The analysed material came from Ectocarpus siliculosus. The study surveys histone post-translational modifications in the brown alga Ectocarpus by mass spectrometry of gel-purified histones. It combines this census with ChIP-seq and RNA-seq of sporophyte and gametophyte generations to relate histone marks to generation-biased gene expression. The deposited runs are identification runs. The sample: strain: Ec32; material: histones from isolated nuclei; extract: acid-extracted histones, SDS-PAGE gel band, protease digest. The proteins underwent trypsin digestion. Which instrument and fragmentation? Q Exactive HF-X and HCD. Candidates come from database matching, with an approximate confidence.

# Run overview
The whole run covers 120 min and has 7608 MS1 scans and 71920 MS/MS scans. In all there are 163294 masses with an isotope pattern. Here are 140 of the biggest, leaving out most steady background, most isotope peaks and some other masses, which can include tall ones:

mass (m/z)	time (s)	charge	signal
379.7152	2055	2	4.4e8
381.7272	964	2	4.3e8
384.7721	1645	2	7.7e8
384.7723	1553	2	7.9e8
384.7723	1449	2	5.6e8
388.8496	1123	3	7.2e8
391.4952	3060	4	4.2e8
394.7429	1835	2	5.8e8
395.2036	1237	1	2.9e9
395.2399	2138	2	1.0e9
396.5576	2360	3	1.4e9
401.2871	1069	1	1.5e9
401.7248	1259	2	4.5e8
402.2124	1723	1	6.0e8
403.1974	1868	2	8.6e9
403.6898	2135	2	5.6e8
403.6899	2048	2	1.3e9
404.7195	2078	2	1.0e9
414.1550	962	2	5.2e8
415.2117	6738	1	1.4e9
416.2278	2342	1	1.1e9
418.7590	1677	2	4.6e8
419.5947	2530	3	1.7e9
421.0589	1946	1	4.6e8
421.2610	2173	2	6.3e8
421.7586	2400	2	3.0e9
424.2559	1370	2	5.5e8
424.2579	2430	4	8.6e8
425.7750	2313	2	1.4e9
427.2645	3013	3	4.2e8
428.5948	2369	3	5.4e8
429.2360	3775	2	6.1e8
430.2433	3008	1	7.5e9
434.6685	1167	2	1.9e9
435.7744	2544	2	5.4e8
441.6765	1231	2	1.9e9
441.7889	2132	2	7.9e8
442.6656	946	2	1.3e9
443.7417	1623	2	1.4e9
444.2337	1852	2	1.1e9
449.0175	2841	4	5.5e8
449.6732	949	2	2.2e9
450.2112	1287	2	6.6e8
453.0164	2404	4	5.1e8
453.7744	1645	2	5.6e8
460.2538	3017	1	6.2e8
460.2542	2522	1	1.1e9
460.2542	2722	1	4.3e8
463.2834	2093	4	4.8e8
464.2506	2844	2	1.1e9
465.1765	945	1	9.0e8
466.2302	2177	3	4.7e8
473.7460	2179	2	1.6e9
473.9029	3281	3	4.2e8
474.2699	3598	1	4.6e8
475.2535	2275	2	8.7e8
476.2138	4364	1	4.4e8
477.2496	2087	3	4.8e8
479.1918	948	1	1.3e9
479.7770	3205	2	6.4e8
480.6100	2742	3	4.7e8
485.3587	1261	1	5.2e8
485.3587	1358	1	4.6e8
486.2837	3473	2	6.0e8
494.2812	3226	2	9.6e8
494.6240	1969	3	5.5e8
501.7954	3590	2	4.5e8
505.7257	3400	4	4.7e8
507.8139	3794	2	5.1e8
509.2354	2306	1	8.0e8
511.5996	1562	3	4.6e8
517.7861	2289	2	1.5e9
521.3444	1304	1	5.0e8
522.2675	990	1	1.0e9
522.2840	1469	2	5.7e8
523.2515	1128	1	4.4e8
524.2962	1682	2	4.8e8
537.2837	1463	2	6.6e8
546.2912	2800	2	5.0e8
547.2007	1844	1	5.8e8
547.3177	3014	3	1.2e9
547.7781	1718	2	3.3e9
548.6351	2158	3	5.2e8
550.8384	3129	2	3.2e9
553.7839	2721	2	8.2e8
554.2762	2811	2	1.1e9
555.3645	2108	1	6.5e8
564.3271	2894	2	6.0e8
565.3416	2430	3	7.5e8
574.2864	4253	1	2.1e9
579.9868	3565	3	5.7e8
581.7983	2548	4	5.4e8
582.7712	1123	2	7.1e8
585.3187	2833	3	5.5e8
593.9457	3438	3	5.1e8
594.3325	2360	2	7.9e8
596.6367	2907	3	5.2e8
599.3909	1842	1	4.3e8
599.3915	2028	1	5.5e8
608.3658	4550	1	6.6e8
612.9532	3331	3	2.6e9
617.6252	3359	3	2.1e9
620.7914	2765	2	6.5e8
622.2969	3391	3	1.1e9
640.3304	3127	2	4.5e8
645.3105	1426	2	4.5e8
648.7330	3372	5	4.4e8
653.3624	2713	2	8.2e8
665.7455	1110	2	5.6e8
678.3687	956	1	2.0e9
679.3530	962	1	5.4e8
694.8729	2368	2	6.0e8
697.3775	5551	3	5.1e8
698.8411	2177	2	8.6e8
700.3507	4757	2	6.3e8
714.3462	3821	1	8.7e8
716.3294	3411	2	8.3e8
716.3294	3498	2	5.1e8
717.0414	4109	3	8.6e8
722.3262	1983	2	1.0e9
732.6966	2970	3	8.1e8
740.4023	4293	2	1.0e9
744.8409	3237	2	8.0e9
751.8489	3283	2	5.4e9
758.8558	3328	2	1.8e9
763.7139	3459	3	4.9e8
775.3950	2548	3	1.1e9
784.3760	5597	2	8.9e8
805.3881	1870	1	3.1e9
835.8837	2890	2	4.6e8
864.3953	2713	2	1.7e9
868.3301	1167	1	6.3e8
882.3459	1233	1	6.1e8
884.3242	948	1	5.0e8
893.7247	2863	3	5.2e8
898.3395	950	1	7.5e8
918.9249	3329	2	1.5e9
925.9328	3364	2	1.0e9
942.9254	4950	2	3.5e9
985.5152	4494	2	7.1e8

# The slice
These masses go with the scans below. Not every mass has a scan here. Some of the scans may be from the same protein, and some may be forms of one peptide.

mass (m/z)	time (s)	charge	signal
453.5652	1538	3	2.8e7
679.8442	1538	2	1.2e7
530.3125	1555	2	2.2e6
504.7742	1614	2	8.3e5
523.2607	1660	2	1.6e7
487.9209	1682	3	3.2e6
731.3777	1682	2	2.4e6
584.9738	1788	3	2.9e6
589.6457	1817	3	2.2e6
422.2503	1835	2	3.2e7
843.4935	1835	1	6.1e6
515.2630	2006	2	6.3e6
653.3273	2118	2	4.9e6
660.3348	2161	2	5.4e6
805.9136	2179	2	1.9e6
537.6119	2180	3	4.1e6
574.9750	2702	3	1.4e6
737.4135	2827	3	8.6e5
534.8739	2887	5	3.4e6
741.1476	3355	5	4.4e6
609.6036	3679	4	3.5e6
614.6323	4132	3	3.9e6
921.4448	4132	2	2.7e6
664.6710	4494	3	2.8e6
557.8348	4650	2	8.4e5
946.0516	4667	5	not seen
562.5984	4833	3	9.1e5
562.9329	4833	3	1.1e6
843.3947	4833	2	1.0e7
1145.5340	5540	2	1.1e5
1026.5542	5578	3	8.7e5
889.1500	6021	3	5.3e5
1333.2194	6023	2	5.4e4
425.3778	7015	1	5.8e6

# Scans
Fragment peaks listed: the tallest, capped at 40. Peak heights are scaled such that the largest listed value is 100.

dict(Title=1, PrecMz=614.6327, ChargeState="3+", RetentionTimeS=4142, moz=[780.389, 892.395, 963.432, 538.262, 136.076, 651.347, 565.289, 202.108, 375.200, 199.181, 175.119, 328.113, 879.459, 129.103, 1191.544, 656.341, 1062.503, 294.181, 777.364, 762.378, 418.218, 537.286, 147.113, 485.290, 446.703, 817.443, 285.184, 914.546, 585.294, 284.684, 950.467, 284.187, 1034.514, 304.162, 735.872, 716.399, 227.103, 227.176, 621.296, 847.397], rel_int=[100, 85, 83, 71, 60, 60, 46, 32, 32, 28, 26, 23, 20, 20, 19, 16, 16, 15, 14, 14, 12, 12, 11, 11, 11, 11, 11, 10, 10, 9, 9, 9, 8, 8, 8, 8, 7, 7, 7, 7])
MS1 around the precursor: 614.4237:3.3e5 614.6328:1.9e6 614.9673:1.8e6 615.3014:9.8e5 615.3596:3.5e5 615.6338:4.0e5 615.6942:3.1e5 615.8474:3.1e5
Peak identities: 175.119 y1 | 304.162 y2 | 375.200 y3 | 538.262 y4 | 651.347 y5 | 780.389 y6 | 879.459 y7 | 418.218 b3 | 565.289 b4 | 777.364 b6 | 892.395 b7 | 446.703 b7^2+ | 963.432 b8 | 1062.503 b9 | 1191.544 b10 | 762.378 y6-H2O | 328.113 internal PDD | 136.076 imm(Y)
Ranked matches:
1. RFNFPDDAVELYAER (0.99)

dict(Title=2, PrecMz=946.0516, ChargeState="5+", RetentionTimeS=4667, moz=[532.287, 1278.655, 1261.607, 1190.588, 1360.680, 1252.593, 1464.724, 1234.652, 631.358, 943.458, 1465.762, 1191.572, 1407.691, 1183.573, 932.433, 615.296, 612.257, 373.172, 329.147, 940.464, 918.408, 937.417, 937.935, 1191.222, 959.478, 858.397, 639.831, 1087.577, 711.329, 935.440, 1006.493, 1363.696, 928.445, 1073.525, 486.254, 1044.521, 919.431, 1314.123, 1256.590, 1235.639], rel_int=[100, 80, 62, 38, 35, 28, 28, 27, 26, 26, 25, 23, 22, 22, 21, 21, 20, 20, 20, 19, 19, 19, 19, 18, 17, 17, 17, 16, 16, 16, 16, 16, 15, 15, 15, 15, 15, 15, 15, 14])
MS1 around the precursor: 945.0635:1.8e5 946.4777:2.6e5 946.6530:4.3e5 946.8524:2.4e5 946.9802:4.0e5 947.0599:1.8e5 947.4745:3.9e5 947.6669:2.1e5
Peak identities: none
Ranked matches: unidentified

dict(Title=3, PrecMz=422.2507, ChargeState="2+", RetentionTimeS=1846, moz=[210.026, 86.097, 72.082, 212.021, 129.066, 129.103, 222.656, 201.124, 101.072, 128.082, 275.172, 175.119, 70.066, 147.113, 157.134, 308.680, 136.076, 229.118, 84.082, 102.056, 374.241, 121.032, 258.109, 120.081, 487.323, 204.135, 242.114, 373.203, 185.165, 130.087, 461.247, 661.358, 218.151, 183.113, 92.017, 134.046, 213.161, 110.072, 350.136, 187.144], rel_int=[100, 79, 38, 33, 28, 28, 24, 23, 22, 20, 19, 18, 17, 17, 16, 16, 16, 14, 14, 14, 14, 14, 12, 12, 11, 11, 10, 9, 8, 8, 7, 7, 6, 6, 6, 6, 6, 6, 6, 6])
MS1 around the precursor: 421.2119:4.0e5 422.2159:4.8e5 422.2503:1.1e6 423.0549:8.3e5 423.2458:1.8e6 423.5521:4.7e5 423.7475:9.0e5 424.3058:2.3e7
Peak identities: 147.113 y1 | 204.135 y2 | 275.172 y3 | 374.241 y4 | 487.323 y5 | 129.066 b2 | 258.109 b3 | 129.103 y1-H2O | 130.087 y1-NH3 | 101.072 a2 | 72.082 imm(V) | 84.082 imm(K-NH3) | 86.097 imm(L/I) | 102.056 imm(E)
Ranked matches:
1. GAEVIVAGK (0.99)

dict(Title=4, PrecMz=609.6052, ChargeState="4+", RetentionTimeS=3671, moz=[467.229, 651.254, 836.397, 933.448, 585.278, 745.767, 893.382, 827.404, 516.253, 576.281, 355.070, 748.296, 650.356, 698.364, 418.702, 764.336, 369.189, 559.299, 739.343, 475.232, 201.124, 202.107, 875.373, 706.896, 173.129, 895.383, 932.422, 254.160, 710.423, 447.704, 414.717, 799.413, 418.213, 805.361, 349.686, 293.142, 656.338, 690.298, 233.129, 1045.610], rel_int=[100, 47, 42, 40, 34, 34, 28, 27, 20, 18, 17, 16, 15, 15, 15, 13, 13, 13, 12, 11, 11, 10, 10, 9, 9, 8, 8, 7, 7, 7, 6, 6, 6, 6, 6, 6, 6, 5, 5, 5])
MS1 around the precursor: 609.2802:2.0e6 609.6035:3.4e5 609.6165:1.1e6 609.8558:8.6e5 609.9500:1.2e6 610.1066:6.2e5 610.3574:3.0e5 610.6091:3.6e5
Peak identities: 650.356 y12^2+ | 706.896 y13^2+ | 745.767 y20^3+ | 201.124 b2 | 173.129 a2
Ranked matches:
1. VTPLRTEIIISATRPQNVLGEK (0.60)

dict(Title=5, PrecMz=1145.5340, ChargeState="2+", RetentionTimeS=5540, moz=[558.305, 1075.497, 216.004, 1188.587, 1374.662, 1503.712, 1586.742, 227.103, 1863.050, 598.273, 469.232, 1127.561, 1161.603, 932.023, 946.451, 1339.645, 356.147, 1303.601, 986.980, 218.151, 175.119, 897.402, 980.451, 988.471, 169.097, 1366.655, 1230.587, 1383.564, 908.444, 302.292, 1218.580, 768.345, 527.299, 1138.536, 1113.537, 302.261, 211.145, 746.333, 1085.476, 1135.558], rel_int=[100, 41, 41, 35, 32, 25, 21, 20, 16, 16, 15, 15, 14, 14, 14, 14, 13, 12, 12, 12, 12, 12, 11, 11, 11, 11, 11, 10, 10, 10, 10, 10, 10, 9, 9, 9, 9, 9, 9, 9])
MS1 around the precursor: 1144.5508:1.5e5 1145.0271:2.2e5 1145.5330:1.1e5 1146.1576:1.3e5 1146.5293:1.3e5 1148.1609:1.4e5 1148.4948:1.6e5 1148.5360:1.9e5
Peak identities: 218.151 y2 | 558.305 y5 | 988.471 y9 | 1075.497 y10 | 1188.587 y11 | 1374.662 y12 | 1503.712 y13 | 768.345 b7-H2O | 356.147 internal PEE | 598.273 internal PEELE
Ranked matches:
1. ESTPEELEWLSSDDIPGWAK at M+1 (0.90)

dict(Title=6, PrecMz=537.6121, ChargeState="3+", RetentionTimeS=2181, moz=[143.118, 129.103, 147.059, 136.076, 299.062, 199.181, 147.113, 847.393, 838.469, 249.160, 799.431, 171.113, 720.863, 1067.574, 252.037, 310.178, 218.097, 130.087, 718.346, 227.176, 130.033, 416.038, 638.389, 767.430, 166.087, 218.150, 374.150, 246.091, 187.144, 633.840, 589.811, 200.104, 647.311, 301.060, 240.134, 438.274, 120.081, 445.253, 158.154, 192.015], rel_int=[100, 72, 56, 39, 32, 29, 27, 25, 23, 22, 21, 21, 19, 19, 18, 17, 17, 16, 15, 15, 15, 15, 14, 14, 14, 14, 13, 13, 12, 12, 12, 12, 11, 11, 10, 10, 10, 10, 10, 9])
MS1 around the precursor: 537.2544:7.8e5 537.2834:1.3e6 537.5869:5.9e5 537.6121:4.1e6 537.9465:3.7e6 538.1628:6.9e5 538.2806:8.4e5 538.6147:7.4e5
Peak identities: 147.113 y1 | 310.178 y2 | 438.274 y3 | 638.389 y5 | 767.430 y6 | 838.469 y7 | 1067.574 y9 | 633.840 y11^2+ | 720.863 y12^2+ | 171.113 b2 | 129.103 y1-H2O | 130.087 y1-NH3 | 589.811 y10-NH3^2+ | 143.118 a2 | 200.104 internal AQ | 218.097 internal C(+71.04)A-CO | 246.091 internal C(+71.04)A | 374.150 internal C(+71.04)AQ | 136.076 imm(Y)
Ranked matches:
1. GLC(+71.04)AQTQAESLKYK (0.75)

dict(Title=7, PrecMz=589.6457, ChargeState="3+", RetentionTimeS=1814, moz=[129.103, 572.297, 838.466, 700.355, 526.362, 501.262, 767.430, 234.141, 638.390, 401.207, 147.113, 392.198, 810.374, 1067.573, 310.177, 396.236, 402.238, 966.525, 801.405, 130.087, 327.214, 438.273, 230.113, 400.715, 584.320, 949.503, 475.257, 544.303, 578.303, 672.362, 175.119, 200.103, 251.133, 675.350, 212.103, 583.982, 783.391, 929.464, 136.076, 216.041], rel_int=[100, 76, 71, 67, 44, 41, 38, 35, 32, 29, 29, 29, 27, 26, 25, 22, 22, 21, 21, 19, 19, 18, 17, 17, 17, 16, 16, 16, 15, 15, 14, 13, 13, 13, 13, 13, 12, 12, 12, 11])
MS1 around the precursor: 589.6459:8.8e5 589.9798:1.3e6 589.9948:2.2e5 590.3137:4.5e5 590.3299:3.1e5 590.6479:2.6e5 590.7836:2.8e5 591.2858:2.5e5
Peak identities: 147.113 y1 | 310.177 y2 | 438.273 y3 | 638.390 y5 | 767.430 y6 | 838.466 y7 | 966.525 y8 | 1067.573 y9 | 501.262 b4 | 251.133 b4^2+ | 572.297 b5 | 700.355 b6 | 801.405 b7 | 401.207 b7^2+ | 929.464 b8 | 129.103 y1-H2O | 130.087 y1-NH3 | 949.503 y8-NH3 | 475.257 y8-NH3^2+ | 783.391 b7-H2O | 392.198 b7-H2O^2+ | 544.303 a5 | 672.362 a6 | 200.103 internal AQ | 212.103 internal QT-H2O | 230.113 internal QT | 136.076 imm(Y)
Ranked matches:
1. R(+14.02)GLC(+57.02)AQTQAESLKYK (0.99)

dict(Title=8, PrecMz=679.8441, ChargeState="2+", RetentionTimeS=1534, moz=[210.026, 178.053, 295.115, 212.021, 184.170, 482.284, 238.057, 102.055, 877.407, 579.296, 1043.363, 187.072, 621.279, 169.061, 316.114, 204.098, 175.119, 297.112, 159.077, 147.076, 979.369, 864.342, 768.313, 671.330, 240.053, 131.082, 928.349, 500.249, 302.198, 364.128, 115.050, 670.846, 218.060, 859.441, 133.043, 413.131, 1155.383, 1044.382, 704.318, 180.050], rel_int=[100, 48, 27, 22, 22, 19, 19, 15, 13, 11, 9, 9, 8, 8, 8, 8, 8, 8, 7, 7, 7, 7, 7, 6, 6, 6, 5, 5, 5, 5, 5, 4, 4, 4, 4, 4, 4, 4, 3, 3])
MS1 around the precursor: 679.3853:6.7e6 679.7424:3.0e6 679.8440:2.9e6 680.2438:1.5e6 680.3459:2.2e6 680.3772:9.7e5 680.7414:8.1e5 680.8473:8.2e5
Peak identities: 175.119 y1 | 482.284 y4 | 859.441 y7 | 500.249 b4 | 877.407 b7 | 579.296 y5-H2O | 670.846 prec-H2O^2+ | 671.330 prec-NH3^2+ | 102.055 imm(E)
Ranked matches:
1. VREDYVDHAVR (0.90)

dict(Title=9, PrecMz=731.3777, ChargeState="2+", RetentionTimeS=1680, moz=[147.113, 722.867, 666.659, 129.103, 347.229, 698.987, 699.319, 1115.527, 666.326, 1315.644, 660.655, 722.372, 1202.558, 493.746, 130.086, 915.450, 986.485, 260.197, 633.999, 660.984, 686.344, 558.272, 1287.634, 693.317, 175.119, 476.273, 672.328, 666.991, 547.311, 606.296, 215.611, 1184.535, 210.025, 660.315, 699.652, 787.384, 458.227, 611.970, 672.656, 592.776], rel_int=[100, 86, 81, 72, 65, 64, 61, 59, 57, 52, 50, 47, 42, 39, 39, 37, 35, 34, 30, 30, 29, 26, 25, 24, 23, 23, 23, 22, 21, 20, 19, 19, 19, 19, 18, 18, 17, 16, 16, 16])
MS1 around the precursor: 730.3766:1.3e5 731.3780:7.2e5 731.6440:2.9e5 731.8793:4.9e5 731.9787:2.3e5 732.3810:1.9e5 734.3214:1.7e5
Peak identities: 147.113 y1 | 260.197 y2 | 347.229 y3 | 476.273 y4 | 547.311 y5 | 686.344 b6 | 787.384 b7 | 915.450 b8 | 458.227 b8^2+ | 986.485 b9 | 493.746 b9^2+ | 1115.527 b10 | 1202.558 b11 | 1315.644 b12 | 129.103 y1-H2O | 130.086 y1-NH3 | 1287.634 y12-H2O | 592.776 b11-H2O^2+ | 722.372 prec-H2O^2+ | 722.867 prec-NH3^2+
Ranked matches:
1. RGLC(+57.02)AQTQAESLK (0.99)

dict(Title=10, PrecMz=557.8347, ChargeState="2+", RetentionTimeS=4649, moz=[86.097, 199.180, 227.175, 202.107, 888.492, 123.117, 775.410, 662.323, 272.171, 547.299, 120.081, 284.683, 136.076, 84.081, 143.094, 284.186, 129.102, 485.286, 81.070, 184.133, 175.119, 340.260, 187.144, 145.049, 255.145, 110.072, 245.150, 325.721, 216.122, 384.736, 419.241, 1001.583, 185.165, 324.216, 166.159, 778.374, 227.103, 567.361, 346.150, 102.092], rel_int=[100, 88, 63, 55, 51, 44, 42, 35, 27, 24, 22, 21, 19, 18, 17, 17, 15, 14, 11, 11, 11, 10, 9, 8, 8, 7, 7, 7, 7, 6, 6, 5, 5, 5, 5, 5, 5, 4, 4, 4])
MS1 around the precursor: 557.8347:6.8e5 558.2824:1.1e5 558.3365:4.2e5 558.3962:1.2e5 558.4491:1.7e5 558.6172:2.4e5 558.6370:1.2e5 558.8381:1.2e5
Peak identities: 175.119 y1 | 272.171 y2 | 419.241 y3 | 547.299 y4 | 662.323 y5 | 775.410 y6 | 888.492 y7 | 1001.583 y8 | 227.175 b2 | 340.260 b3 | 255.145 y2-NH3 | 199.180 a2 | 86.097 imm(L/I) | 120.081 imm(F)
Ranked matches:
1. LLLLDQFPR (0.99)

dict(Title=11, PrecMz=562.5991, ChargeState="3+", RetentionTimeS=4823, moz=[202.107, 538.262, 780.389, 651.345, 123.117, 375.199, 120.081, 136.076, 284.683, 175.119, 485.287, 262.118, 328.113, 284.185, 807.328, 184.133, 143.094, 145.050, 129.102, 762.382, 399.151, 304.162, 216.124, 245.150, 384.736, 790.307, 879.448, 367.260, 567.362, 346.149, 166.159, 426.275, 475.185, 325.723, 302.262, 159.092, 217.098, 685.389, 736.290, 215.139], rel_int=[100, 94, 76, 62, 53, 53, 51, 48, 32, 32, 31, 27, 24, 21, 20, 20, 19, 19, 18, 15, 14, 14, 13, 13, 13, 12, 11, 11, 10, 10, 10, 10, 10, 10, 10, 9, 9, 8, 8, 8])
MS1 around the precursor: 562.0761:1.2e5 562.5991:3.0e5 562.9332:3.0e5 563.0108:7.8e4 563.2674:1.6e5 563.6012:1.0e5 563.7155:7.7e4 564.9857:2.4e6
Against scan 1, this peptide measures about 156.10 Da lighter. Shared peaks include scan 1's y1, y2, y3, y4, y5, y6 and y7. Moved by the same mass: that scan's b3 to 262.118 (b2 here), b7 to 736.290 (b6 here), b8 to 807.328 (b7 here).
Peak identities: 175.119 y1 | 304.162 y2 | 375.199 y3 | 538.262 y4 | 651.345 y5 | 780.389 y6 | 879.448 y7 | 262.118 b2 | 736.290 b6 | 807.328 b7 | 762.382 y6-H2O | 790.307 b7-NH3 | 328.113 internal PDD | 399.151 internal PDDA | 475.185 internal FPDD | 120.081 imm(F) | 136.076 imm(Y)
Ranked matches:
1. FNFPDDAVELYAER (0.99)

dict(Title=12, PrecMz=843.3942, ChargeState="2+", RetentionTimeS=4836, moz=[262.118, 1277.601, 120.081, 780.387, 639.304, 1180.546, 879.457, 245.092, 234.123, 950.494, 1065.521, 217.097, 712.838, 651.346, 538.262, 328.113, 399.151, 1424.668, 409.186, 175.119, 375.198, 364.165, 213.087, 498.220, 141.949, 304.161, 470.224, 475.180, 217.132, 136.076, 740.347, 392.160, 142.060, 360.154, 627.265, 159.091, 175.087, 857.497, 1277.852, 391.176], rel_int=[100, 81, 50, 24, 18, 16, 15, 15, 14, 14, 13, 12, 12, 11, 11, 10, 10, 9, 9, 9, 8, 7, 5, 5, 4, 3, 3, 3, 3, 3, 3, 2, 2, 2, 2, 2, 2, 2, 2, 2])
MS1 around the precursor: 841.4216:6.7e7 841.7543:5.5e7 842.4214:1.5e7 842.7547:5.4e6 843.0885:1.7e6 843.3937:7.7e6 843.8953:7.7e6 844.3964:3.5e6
The same neutral mass as scan 11, at another charge and at about the same time. The peaks in common include scan 11's b2, y1, y2, y3, y4, y5, y6 and y7.
Peak identities: 175.119 y1 | 304.161 y2 | 375.198 y3 | 538.262 y4 | 651.346 y5 | 780.387 y6 | 879.457 y7 | 950.494 y8 | 1065.521 y9 | 1180.546 y10 | 1277.601 y11 | 639.304 y11^2+ | 1424.668 y12 | 712.838 y12^2+ | 262.118 b2 | 409.186 b3 | 245.092 b2-NH3 | 391.176 b3-H2O | 392.160 b3-NH3 | 234.123 a2 | 213.087 internal PD | 328.113 internal PDD | 360.154 internal FPD | 399.151 internal PDDA | 475.180 internal FPDD | 498.220 internal PDDAV | 627.265 internal PDDAVE | 120.081 imm(F) | 136.076 imm(Y)
Ranked matches:
1. FNFPDDAVELYAER (0.99)

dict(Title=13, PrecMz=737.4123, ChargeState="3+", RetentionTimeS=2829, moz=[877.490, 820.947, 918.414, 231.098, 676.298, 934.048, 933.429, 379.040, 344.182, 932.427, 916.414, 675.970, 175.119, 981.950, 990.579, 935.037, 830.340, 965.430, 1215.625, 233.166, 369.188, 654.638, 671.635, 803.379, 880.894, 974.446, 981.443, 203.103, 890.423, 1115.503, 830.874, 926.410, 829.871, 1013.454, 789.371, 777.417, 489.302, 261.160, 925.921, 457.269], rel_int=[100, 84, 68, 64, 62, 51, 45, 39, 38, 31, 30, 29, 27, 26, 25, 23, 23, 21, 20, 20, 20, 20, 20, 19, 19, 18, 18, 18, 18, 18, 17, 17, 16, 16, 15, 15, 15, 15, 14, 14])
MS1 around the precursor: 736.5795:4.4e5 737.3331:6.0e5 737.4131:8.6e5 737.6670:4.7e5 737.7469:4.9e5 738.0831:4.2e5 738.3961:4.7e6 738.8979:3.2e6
Peak identities: 175.119 y1 | 820.947 y15^2+ | 877.490 y16^2+ | 990.579 y18^2+ | 231.098 b2 | 344.182 b3 | 457.269 b4 | 203.103 a2
Ranked matches:
1. TEIIISATRPQNVLGEKGQR (0.90)

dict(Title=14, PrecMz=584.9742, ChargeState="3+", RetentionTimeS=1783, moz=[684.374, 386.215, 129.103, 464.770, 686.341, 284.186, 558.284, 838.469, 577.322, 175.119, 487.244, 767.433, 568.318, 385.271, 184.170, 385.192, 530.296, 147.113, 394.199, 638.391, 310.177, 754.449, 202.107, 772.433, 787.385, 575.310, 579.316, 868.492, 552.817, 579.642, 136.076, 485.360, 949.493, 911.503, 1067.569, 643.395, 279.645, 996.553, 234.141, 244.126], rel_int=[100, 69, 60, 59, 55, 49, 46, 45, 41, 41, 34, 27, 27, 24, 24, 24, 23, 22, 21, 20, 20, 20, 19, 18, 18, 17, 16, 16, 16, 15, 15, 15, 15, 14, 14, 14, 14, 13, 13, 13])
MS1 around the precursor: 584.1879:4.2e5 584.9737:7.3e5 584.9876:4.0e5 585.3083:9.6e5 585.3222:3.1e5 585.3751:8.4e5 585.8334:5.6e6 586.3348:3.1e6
Relative to scan 7, this peptide measures about 14.01 Da lighter. The peaks in common include scan 7's y1, y2, y5, y6, y7 and y9. Shifted by that mass, divided by the ion's charge: scan 7's b4 to 487.244, b4^2+ to 244.126, b5 to 558.284, b6 to 686.341, b7 to 787.385.
Peak identities: 147.113 y1 | 310.177 y2 | 638.391 y5 | 767.433 y6 | 838.469 y7 | 1067.569 y9 | 487.244 b4 | 244.126 b4^2+ | 558.284 b5 | 279.645 b5^2+ | 686.341 b6 | 787.385 b7 | 394.199 b7^2+ | 129.103 y1-H2O | 949.493 y8-NH3 | 385.192 b7-H2O^2+ | 136.076 imm(Y)
Ranked matches:
1. RGLC(+57.02)AQTQAESLKYK (0.99)
Probably co-isolated: LERELLNQR/2 at m/z 585.83, with 175.119 y1 | 754.449 b6 | 772.433 y6 | 868.492 b7 | 996.553 b8

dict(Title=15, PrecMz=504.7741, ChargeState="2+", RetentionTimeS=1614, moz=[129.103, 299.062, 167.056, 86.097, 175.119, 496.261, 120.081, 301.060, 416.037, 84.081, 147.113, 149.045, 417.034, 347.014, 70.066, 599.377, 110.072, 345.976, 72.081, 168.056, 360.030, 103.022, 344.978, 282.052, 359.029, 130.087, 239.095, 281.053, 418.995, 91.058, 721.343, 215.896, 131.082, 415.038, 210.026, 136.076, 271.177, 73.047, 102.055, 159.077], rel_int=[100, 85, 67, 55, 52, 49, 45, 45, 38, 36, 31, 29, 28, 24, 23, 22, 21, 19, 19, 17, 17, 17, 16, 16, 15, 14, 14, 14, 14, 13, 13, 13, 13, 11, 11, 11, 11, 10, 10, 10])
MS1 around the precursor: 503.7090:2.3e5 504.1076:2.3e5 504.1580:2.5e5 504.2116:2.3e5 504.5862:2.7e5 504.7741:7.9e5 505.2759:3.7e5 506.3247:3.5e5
Peak identities: 175.119 y1 | 721.343 b6 | 271.177 y2-NH3 | 496.261 prec-NH3^2+ | 72.081 imm(V) | 86.097 imm(L/I) | 136.076 imm(Y)
Ranked matches:
1. RAC(+71.04)YGVLR (0.35)

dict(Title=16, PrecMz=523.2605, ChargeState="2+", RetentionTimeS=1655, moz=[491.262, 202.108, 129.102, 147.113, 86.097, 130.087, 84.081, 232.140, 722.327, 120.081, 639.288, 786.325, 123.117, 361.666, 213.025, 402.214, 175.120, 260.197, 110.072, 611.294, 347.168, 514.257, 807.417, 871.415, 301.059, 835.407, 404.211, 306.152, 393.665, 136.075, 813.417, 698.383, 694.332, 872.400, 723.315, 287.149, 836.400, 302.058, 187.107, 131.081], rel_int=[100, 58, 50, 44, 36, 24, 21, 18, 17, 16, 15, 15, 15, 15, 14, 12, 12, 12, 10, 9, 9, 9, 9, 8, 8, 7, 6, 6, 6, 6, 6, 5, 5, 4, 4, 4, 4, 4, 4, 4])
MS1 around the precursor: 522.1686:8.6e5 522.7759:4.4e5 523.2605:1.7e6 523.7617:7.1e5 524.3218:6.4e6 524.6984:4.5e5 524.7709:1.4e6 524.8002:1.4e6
Peak identities: 147.113 y1 | 260.197 y2 | 639.288 b5 | 786.325 b6 | 393.665 b6^2+ | 129.102 y1-H2O | 130.087 y1-NH3 | 287.149 b2-NH3 | 722.327 b6-CH4SO | 835.407 b7-CH4SO | 611.294 a5 | 491.262 prec-CH4SO^2+ | 514.257 prec-H2O^2+ | 84.081 imm(K-NH3) | 86.097 imm(L/I) | 120.081 imm(F) | 136.075 imm(Y)
Ranked matches:
1. FRDGYM(+15.99)IK (0.90)

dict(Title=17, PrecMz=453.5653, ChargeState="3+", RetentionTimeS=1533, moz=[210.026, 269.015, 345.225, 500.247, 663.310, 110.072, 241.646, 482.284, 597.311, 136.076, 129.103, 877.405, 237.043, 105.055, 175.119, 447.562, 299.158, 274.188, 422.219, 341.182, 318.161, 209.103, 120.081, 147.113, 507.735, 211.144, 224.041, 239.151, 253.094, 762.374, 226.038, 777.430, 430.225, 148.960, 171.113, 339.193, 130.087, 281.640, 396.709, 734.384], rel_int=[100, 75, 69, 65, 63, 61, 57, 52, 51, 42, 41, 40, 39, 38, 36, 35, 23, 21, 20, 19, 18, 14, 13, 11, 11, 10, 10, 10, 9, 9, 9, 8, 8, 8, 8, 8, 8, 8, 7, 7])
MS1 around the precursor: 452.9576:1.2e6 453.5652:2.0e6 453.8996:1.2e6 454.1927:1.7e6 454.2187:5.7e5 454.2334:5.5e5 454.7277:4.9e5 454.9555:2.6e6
Same neutral mass as scan 8, at another charge and at about the same time. The peaks in common include scan 8's b4, b7, y1 and y4.
Peak identities: 175.119 y1 | 274.188 y2 | 345.225 y3 | 482.284 y4 | 241.646 y4^2+ | 597.311 y5 | 299.158 y5^2+ | 430.225 y7^2+ | 500.247 b4 | 663.310 b5 | 762.374 b6 | 877.405 b7 | 507.735 b8^2+ | 239.151 b2-NH3 | 734.384 a6 | 447.562 prec-H2O^3+ | 171.113 internal AV | 209.103 internal HA | 253.094 internal DH | 110.072 imm(H) | 136.076 imm(Y)
Ranked matches:
1. VREDYVDHAVR (0.99)

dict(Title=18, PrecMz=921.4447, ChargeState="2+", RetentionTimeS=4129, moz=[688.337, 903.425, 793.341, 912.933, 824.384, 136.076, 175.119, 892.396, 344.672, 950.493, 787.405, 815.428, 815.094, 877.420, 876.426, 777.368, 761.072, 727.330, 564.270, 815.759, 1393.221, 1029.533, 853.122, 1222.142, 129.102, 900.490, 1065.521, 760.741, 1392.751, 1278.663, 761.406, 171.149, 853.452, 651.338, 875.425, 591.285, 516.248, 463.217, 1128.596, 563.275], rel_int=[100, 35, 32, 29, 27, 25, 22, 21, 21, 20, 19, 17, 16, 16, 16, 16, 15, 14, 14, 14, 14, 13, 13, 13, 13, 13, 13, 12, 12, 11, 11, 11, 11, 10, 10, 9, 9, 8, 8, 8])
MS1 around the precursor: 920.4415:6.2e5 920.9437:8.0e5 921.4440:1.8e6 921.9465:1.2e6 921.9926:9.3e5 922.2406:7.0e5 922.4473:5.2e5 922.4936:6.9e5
The same neutral mass as scan 1, at another charge and at about the same time. Shared peaks include scan 1's b6, b7 and y1.
Peak identities: 175.119 y1 | 950.493 y8 | 1065.521 y9 | 777.368 b6 | 892.396 b7 | 912.933 prec-NH3^2+ | 136.076 imm(Y)
Ranked matches:
1. RFNFPDDAVELYAER (0.90)
Probably co-isolated: VVELRKPM(+15.99)GLVLEEDERGNVYIVEIVPGSNASR/4 at m/z 921.74, with 591.285 y6 | 688.337 y7 | 787.405 y8 | 900.490 y9 | 1029.533 y10 | 1128.596 y11

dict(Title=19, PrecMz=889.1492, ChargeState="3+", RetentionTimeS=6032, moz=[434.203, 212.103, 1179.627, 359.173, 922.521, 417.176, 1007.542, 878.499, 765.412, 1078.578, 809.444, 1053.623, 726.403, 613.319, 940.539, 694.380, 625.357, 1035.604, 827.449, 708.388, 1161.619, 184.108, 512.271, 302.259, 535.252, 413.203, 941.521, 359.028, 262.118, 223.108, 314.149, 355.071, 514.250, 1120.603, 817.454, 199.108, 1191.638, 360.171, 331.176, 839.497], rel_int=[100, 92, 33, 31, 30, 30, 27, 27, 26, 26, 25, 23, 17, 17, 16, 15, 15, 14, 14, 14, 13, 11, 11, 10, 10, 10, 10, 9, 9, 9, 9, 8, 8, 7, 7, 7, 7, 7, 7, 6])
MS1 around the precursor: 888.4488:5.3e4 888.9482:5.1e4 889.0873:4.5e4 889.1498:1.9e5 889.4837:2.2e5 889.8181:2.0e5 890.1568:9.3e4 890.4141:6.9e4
Peak identities: 223.108 y2 | 434.203 y4 | 535.252 y5 | 199.108 b2 | 514.250 b5 | 613.319 b6 | 726.403 b7 | 827.449 b8 | 940.539 b9 | 1053.623 b10 | 817.454 b15^2+ | 417.176 y4-NH3 | 708.388 b7-H2O | 809.444 b8-H2O | 922.521 b9-H2O | 1035.604 b10-H2O | 184.108 internal PN-CO | 212.103 internal PN | 262.118 internal NF | 359.173 internal PNF | 413.203 internal PLSD | 512.271 internal PLSDV | 625.357 internal PLSDVI | 694.380 internal PPKEEI
Ranked matches:
1. TPLSDVITILPPKEEIALEATPNFG (0.90)

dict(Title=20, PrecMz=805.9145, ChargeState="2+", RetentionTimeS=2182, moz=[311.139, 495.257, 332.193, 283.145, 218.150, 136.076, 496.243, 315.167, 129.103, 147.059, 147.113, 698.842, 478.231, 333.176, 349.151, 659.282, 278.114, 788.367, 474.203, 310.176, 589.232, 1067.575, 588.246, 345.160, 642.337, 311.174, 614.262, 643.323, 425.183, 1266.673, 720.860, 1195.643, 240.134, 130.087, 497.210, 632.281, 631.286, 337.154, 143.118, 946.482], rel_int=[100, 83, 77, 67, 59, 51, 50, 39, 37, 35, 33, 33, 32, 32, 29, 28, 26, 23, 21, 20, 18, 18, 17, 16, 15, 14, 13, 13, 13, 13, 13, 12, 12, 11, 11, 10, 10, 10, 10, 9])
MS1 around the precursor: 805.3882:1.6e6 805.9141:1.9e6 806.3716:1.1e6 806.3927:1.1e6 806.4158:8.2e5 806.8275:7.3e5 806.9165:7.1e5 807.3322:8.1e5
Peak identities: 147.113 y1 | 310.176 y2 | 1067.575 y9 | 1195.643 y10 | 1266.673 y11 | 720.860 y12^2+ | 345.160 b3 | 129.103 y1-H2O | 130.087 y1-NH3 | 143.118 a2 | 136.076 imm(Y)
Ranked matches:
1. GLC(+71.04)AQTQAESLKYK (0.40)

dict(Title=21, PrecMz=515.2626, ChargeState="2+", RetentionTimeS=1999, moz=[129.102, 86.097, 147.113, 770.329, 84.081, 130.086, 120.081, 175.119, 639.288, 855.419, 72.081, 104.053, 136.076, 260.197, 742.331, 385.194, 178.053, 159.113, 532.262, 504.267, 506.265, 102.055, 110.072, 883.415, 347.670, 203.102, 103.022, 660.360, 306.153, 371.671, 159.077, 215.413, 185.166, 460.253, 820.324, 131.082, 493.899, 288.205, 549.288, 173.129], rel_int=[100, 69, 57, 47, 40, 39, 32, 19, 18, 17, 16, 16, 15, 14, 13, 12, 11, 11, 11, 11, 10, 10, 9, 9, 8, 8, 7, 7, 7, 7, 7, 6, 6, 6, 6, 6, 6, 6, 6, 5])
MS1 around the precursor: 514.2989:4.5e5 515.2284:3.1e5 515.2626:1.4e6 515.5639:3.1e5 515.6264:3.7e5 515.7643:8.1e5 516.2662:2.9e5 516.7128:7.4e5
Compared with scan 16, this peptide measures about 16.00 Da lighter. The peaks in common include scan 16's b5, y1 and y2. Shifted by that mass: that scan's b6 to 770.329.
Peak identities: 147.113 y1 | 260.197 y2 | 639.288 b5 | 770.329 b6 | 883.415 b7 | 129.102 y1-H2O | 130.086 y1-NH3 | 742.331 a6 | 855.419 a7 | 84.081 imm(K-NH3) | 86.097 imm(L/I) | 104.053 imm(M) | 120.081 imm(F) | 136.076 imm(Y)
Ranked matches:
1. FRDGYMIK (0.90)

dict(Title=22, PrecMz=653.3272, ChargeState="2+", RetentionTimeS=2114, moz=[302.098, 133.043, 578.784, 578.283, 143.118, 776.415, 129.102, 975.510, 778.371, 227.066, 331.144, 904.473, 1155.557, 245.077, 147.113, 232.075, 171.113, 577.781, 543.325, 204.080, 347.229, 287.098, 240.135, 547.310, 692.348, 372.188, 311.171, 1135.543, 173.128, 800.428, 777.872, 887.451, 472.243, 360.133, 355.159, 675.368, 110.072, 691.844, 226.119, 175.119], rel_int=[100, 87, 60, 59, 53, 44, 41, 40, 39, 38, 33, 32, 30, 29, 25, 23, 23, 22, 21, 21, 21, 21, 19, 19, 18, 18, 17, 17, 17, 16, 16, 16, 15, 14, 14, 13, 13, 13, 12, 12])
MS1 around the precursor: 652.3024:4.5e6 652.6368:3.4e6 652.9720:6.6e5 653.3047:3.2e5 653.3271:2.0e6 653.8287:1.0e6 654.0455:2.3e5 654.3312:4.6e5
Compared with scan 9, this peptide measures about 156.10 Da lighter. Recurring here: scan 9's y1, y3 and y5.
Peak identities: 147.113 y1 | 347.229 y3 | 547.310 y5 | 675.368 y6 | 776.415 y7 | 904.473 y8 | 975.510 y9 | 1135.543 y10 | 171.113 b2 | 331.144 b3 | 129.102 y1-H2O | 887.451 y8-NH3 | 143.118 a2 | 360.133 internal C(+57.02)AQ | 133.043 imm(C(cam))
Ranked matches:
1. GLC(+57.02)AQTQAESLK (0.99)

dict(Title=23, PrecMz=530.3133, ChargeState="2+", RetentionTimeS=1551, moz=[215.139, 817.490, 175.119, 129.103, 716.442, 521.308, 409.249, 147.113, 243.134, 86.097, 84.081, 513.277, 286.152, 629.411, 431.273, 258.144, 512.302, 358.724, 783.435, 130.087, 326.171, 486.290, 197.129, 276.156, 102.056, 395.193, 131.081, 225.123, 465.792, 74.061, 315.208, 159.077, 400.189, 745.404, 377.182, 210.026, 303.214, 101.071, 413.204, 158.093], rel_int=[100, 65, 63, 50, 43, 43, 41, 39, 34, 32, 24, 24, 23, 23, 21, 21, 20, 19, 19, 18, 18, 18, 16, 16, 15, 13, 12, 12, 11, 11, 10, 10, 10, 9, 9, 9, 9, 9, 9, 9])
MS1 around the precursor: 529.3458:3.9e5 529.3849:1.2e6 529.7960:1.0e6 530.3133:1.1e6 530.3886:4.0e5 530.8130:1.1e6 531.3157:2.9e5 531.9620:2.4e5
Peak identities: 175.119 y1 | 303.214 y2 | 431.273 y3 | 629.411 y5 | 315.208 y5^2+ | 716.442 y6 | 358.724 y6^2+ | 817.490 y7 | 409.249 y7^2+ | 465.792 y8^2+ | 243.134 b2 | 158.093 y1-NH3 | 225.123 b2-H2O | 326.171 b3-H2O | 413.204 b4-H2O | 102.056 a1 | 215.139 a2 | 521.308 prec-H2O^2+ | 74.061 imm(T) | 84.081 imm(K-NH3) | 86.097 imm(L/I) | 101.071 imm(Q)
Ranked matches:
1. ELTSVVQKR (0.95)

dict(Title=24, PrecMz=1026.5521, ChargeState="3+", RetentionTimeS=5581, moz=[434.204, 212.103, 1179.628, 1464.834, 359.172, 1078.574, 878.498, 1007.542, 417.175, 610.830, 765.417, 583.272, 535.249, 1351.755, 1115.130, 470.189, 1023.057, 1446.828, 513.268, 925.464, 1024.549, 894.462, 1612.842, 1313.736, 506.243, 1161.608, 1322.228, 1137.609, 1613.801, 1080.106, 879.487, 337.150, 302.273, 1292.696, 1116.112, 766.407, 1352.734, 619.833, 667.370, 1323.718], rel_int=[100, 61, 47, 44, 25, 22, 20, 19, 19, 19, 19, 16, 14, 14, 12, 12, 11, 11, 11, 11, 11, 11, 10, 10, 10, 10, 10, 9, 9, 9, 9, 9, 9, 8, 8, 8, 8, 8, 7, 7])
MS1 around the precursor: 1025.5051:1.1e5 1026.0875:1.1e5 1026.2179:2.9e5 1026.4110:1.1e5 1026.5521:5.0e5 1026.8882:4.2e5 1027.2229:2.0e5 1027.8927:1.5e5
Peak identities: 337.150 y3 | 434.204 y4 | 535.249 y5 | 1612.842 y15 | 513.268 b5 | 925.464 b9 | 1024.549 b10 | 1137.609 b11 | 619.833 b12^2+ | 1351.755 b13 | 1464.834 b14 | 1023.057 b19^2+ | 1115.130 b21^2+ | 1322.228 b25^2+ | 417.175 y4-NH3 | 610.830 b12-H2O^2+ | 667.370 b13-H2O^2+ | 1446.828 b14-H2O | 1313.736 b25-NH3^2+ | 212.103 internal PN | 359.172 internal PNF
Ranked matches:
1. EGPKTPLSDVITILPPKEEIALEATPNFG at M+1 (0.90)

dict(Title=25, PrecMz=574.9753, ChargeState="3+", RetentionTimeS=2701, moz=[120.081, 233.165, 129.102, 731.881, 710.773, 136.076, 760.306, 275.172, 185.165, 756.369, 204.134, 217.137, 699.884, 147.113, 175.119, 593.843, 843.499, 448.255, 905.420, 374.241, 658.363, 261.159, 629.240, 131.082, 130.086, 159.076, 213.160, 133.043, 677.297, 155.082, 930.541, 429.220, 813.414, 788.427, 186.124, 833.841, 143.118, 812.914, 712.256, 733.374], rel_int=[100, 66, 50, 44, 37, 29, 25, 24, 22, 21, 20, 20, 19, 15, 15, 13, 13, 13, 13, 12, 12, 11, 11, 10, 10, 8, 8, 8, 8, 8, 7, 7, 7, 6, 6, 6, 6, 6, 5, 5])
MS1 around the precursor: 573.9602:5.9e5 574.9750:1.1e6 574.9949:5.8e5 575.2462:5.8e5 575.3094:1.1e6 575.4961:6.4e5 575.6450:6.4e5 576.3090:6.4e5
Compared with scan 3, the neutral mass is about 879.42 Da heavier. Shared peaks include scan 3's y1, y2, y3 and y4.
Peak identities: 147.113 y1 | 204.134 y2 | 275.172 y3 | 374.241 y4 | 843.499 y9 | 593.843 y13^2+ | 658.363 y14^2+ | 731.881 y15^2+ | 788.427 y16^2+ | 261.159 b2 | 129.102 y1-H2O | 130.086 y1-NH3 | 186.124 y2-H2O | 699.884 y15-CH4SO^2+ | 233.165 a2 | 185.165 internal VI-CO | 213.160 internal VI | 120.081 imm(F)
Ranked matches:
1. FIM(+15.99)ESGAKGAEVIVAGK (0.99)

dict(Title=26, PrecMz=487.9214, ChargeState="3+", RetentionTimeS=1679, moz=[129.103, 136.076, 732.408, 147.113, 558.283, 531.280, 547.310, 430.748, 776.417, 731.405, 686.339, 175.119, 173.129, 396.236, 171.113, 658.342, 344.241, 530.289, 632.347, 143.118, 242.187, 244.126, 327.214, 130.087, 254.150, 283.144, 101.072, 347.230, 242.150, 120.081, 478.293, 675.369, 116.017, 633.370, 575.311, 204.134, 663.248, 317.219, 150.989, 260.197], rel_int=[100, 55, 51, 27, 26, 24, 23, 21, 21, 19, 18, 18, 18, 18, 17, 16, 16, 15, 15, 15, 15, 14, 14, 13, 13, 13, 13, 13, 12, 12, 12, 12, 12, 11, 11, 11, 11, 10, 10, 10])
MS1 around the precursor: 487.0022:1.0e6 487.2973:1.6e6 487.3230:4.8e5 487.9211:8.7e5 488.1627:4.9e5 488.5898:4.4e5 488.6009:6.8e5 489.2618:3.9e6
The same neutral mass as scan 9, in a different charge state and at about the same time. Shared peaks include that scan's b6, y1, y2, y3 and y5.
Peak identities: 147.113 y1 | 260.197 y2 | 347.230 y3 | 547.310 y5 | 675.369 y6 | 776.417 y7 | 327.214 b3 | 244.126 b4^2+ | 558.283 b5 | 686.339 b6 | 129.103 y1-H2O | 130.087 y1-NH3 | 242.187 y2-H2O | 530.289 y5-NH3 | 658.342 y6-NH3 | 101.072 imm(Q)
Ranked matches:
1. RGLC(+57.02)AQTQAESLK (0.99)

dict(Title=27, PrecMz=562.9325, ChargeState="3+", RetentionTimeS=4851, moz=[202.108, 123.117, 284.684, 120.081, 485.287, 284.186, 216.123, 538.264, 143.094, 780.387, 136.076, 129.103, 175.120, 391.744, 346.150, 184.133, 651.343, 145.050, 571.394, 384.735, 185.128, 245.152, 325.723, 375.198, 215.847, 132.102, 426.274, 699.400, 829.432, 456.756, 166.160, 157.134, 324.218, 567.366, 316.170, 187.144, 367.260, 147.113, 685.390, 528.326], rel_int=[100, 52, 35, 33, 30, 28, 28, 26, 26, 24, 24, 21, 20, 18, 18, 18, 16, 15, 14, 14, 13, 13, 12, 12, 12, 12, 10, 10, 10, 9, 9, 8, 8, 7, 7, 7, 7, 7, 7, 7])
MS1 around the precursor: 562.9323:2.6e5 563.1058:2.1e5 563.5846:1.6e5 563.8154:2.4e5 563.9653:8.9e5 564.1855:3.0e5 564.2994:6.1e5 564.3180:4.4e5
Peak identities: 175.120 y1 | 375.198 y3 | 538.264 y4 | 651.343 y5 | 780.387 y6 | 120.081 imm(F) | 136.076 imm(Y)
Ranked matches:
1. FNFPDDAVELYAER at M+1 (0.90)

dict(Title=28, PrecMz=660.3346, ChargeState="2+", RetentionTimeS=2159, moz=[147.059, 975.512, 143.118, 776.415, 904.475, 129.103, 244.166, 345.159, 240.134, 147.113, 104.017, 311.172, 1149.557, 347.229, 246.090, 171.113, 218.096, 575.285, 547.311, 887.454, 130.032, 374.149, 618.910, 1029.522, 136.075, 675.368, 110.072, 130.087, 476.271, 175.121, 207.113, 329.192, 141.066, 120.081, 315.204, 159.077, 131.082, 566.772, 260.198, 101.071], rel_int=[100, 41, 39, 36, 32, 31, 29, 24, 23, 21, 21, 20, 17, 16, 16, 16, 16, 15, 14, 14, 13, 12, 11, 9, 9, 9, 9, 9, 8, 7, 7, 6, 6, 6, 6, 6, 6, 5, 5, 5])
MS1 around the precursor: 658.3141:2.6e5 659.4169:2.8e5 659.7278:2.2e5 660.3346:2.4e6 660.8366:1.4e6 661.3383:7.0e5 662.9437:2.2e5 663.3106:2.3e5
Compared with scan 22, the neutral mass is about 14.01 Da heavier. The peaks in common include that scan's b2, y1, y3, y5, y6, y7, y8 and y9. Moved by the same mass: that scan's b3 to 345.159, y10 to 1149.557.
Peak identities: 147.113 y1 | 260.198 y2 | 347.229 y3 | 476.271 y4 | 547.311 y5 | 675.368 y6 | 776.415 y7 | 904.475 y8 | 975.512 y9 | 1149.557 y10 | 575.285 y10^2+ | 171.113 b2 | 345.159 b3 | 129.103 y1-H2O | 130.087 y1-NH3 | 887.454 y8-NH3 | 566.772 y10-NH3^2+ | 143.118 a2 | 218.096 internal C(+71.04)A-CO | 246.090 internal C(+71.04)A | 374.149 internal C(+71.04)AQ | 101.071 imm(Q)
Ranked matches:
1. GLC(+71.04)AQTQAESLK (0.90)

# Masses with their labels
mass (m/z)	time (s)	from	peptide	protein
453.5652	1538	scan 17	VREDYVDHAVR	40S ribosomal protein S3 (D7G6B0)
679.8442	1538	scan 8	VREDYVDHAVR	40S ribosomal protein S3 (D7G6B0)
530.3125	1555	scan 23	ELTSVVQKR	40S ribosomal protein S3 (D7G6B0)
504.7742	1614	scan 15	RAC(+71.04)YGVLR (only a guess)	40S ribosomal protein S3 (D7G6B0), if the peptide is right
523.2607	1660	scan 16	FRDGYM(+15.99)IK	40S ribosomal protein S3 (D7G6B0)
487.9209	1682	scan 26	RGLC(+57.02)AQTQAESLK	40S ribosomal protein S3 (D7G6B0)
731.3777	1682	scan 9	RGLC(+57.02)AQTQAESLK	40S ribosomal protein S3 (D7G6B0)
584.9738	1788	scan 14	RGLC(+57.02)AQTQAESLKYK	40S ribosomal protein S3 (D7G6B0)
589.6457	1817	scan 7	R(+14.02)GLC(+57.02)AQTQAESLKYK	40S ribosomal protein S3 (D7G6B0)
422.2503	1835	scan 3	GAEVIVAGK	40S ribosomal protein S3 (D7G6B0)
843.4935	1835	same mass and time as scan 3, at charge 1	GAEVIVAGK	40S ribosomal protein S3 (D7G6B0)
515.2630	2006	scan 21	FRDGYMIK	40S ribosomal protein S3 (D7G6B0)
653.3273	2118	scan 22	GLC(+57.02)AQTQAESLK	40S ribosomal protein S3 (D7G6B0)
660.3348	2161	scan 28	GLC(+71.04)AQTQAESLK	40S ribosomal protein S3 (D7G6B0)
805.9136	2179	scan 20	GLC(+71.04)AQTQAESLKYK (only a guess)	40S ribosomal protein S3 (D7G6B0), if the peptide is right
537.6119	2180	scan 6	GLC(+71.04)AQTQAESLKYK (uncertain)	40S ribosomal protein S3 (D7G6B0), if the peptide is right
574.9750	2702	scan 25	FIM(+15.99)ESGAKGAEVIVAGK	40S ribosomal protein S3 (D7G6B0)
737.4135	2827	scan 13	TEIIISATRPQNVLGEKGQR	40S ribosomal protein S3 (D7G6B0)
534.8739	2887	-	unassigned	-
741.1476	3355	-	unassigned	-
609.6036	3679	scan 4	VTPLRTEIIISATRPQNVLGEK (uncertain)	40S ribosomal protein S3 (D7G6B0), if the peptide is right
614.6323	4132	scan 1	RFNFPDDAVELYAER	40S ribosomal protein S3 (D7G6B0)
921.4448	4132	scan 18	RFNFPDDAVELYAER	40S ribosomal protein S3 (D7G6B0)
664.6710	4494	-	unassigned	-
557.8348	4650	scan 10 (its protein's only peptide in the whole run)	LLLLDQFPR	Transmembrane protein (D7FVL0) (rests on one peptide)
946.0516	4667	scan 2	unassigned	-
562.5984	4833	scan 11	FNFPDDAVELYAER	40S ribosomal protein S3 (D7G6B0)
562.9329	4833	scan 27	FNFPDDAVELYAER at M+1	40S ribosomal protein S3 (D7G6B0)
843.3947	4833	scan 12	FNFPDDAVELYAER	40S ribosomal protein S3 (D7G6B0)
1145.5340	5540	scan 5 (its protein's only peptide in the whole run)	ESTPEELEWLSSDDIPGWAK at M+1	Transmembrane protein (D7FVL0) (rests on one peptide)
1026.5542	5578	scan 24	EGPKTPLSDVITILPPKEEIALEATPNFG at M+1	40S ribosomal protein S3 (D7G6B0)
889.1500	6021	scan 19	TPLSDVITILPPKEEIALEATPNFG	40S ribosomal protein S3 (D7G6B0)
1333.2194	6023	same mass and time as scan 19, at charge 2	TPLSDVITILPPKEEIALEATPNFG	40S ribosomal protein S3 (D7G6B0)
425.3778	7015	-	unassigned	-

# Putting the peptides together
- Scans 1, 3, 7, 8, 9, 11, 12, 13, 14, 16, 17, 18, 19, 21, 22, 23, 24, 25, 26, 27 and 28: 13 peptides of 40S ribosomal protein S3 (Esi_0073_0071, D7G6B0). These scans cover residues 42-61, 64-86, 90-104, 121-137, 148-155, 159-169 and 194-222 of its 222 residues. Scans 4, 6, 15 and 20 may belong here too.
- Scans 5 and 10: 2 peptides of Transmembrane protein (Esi_0294_0033, D7FVL0). These scans cover residues 91-99 and 208-227 of its 238 residues.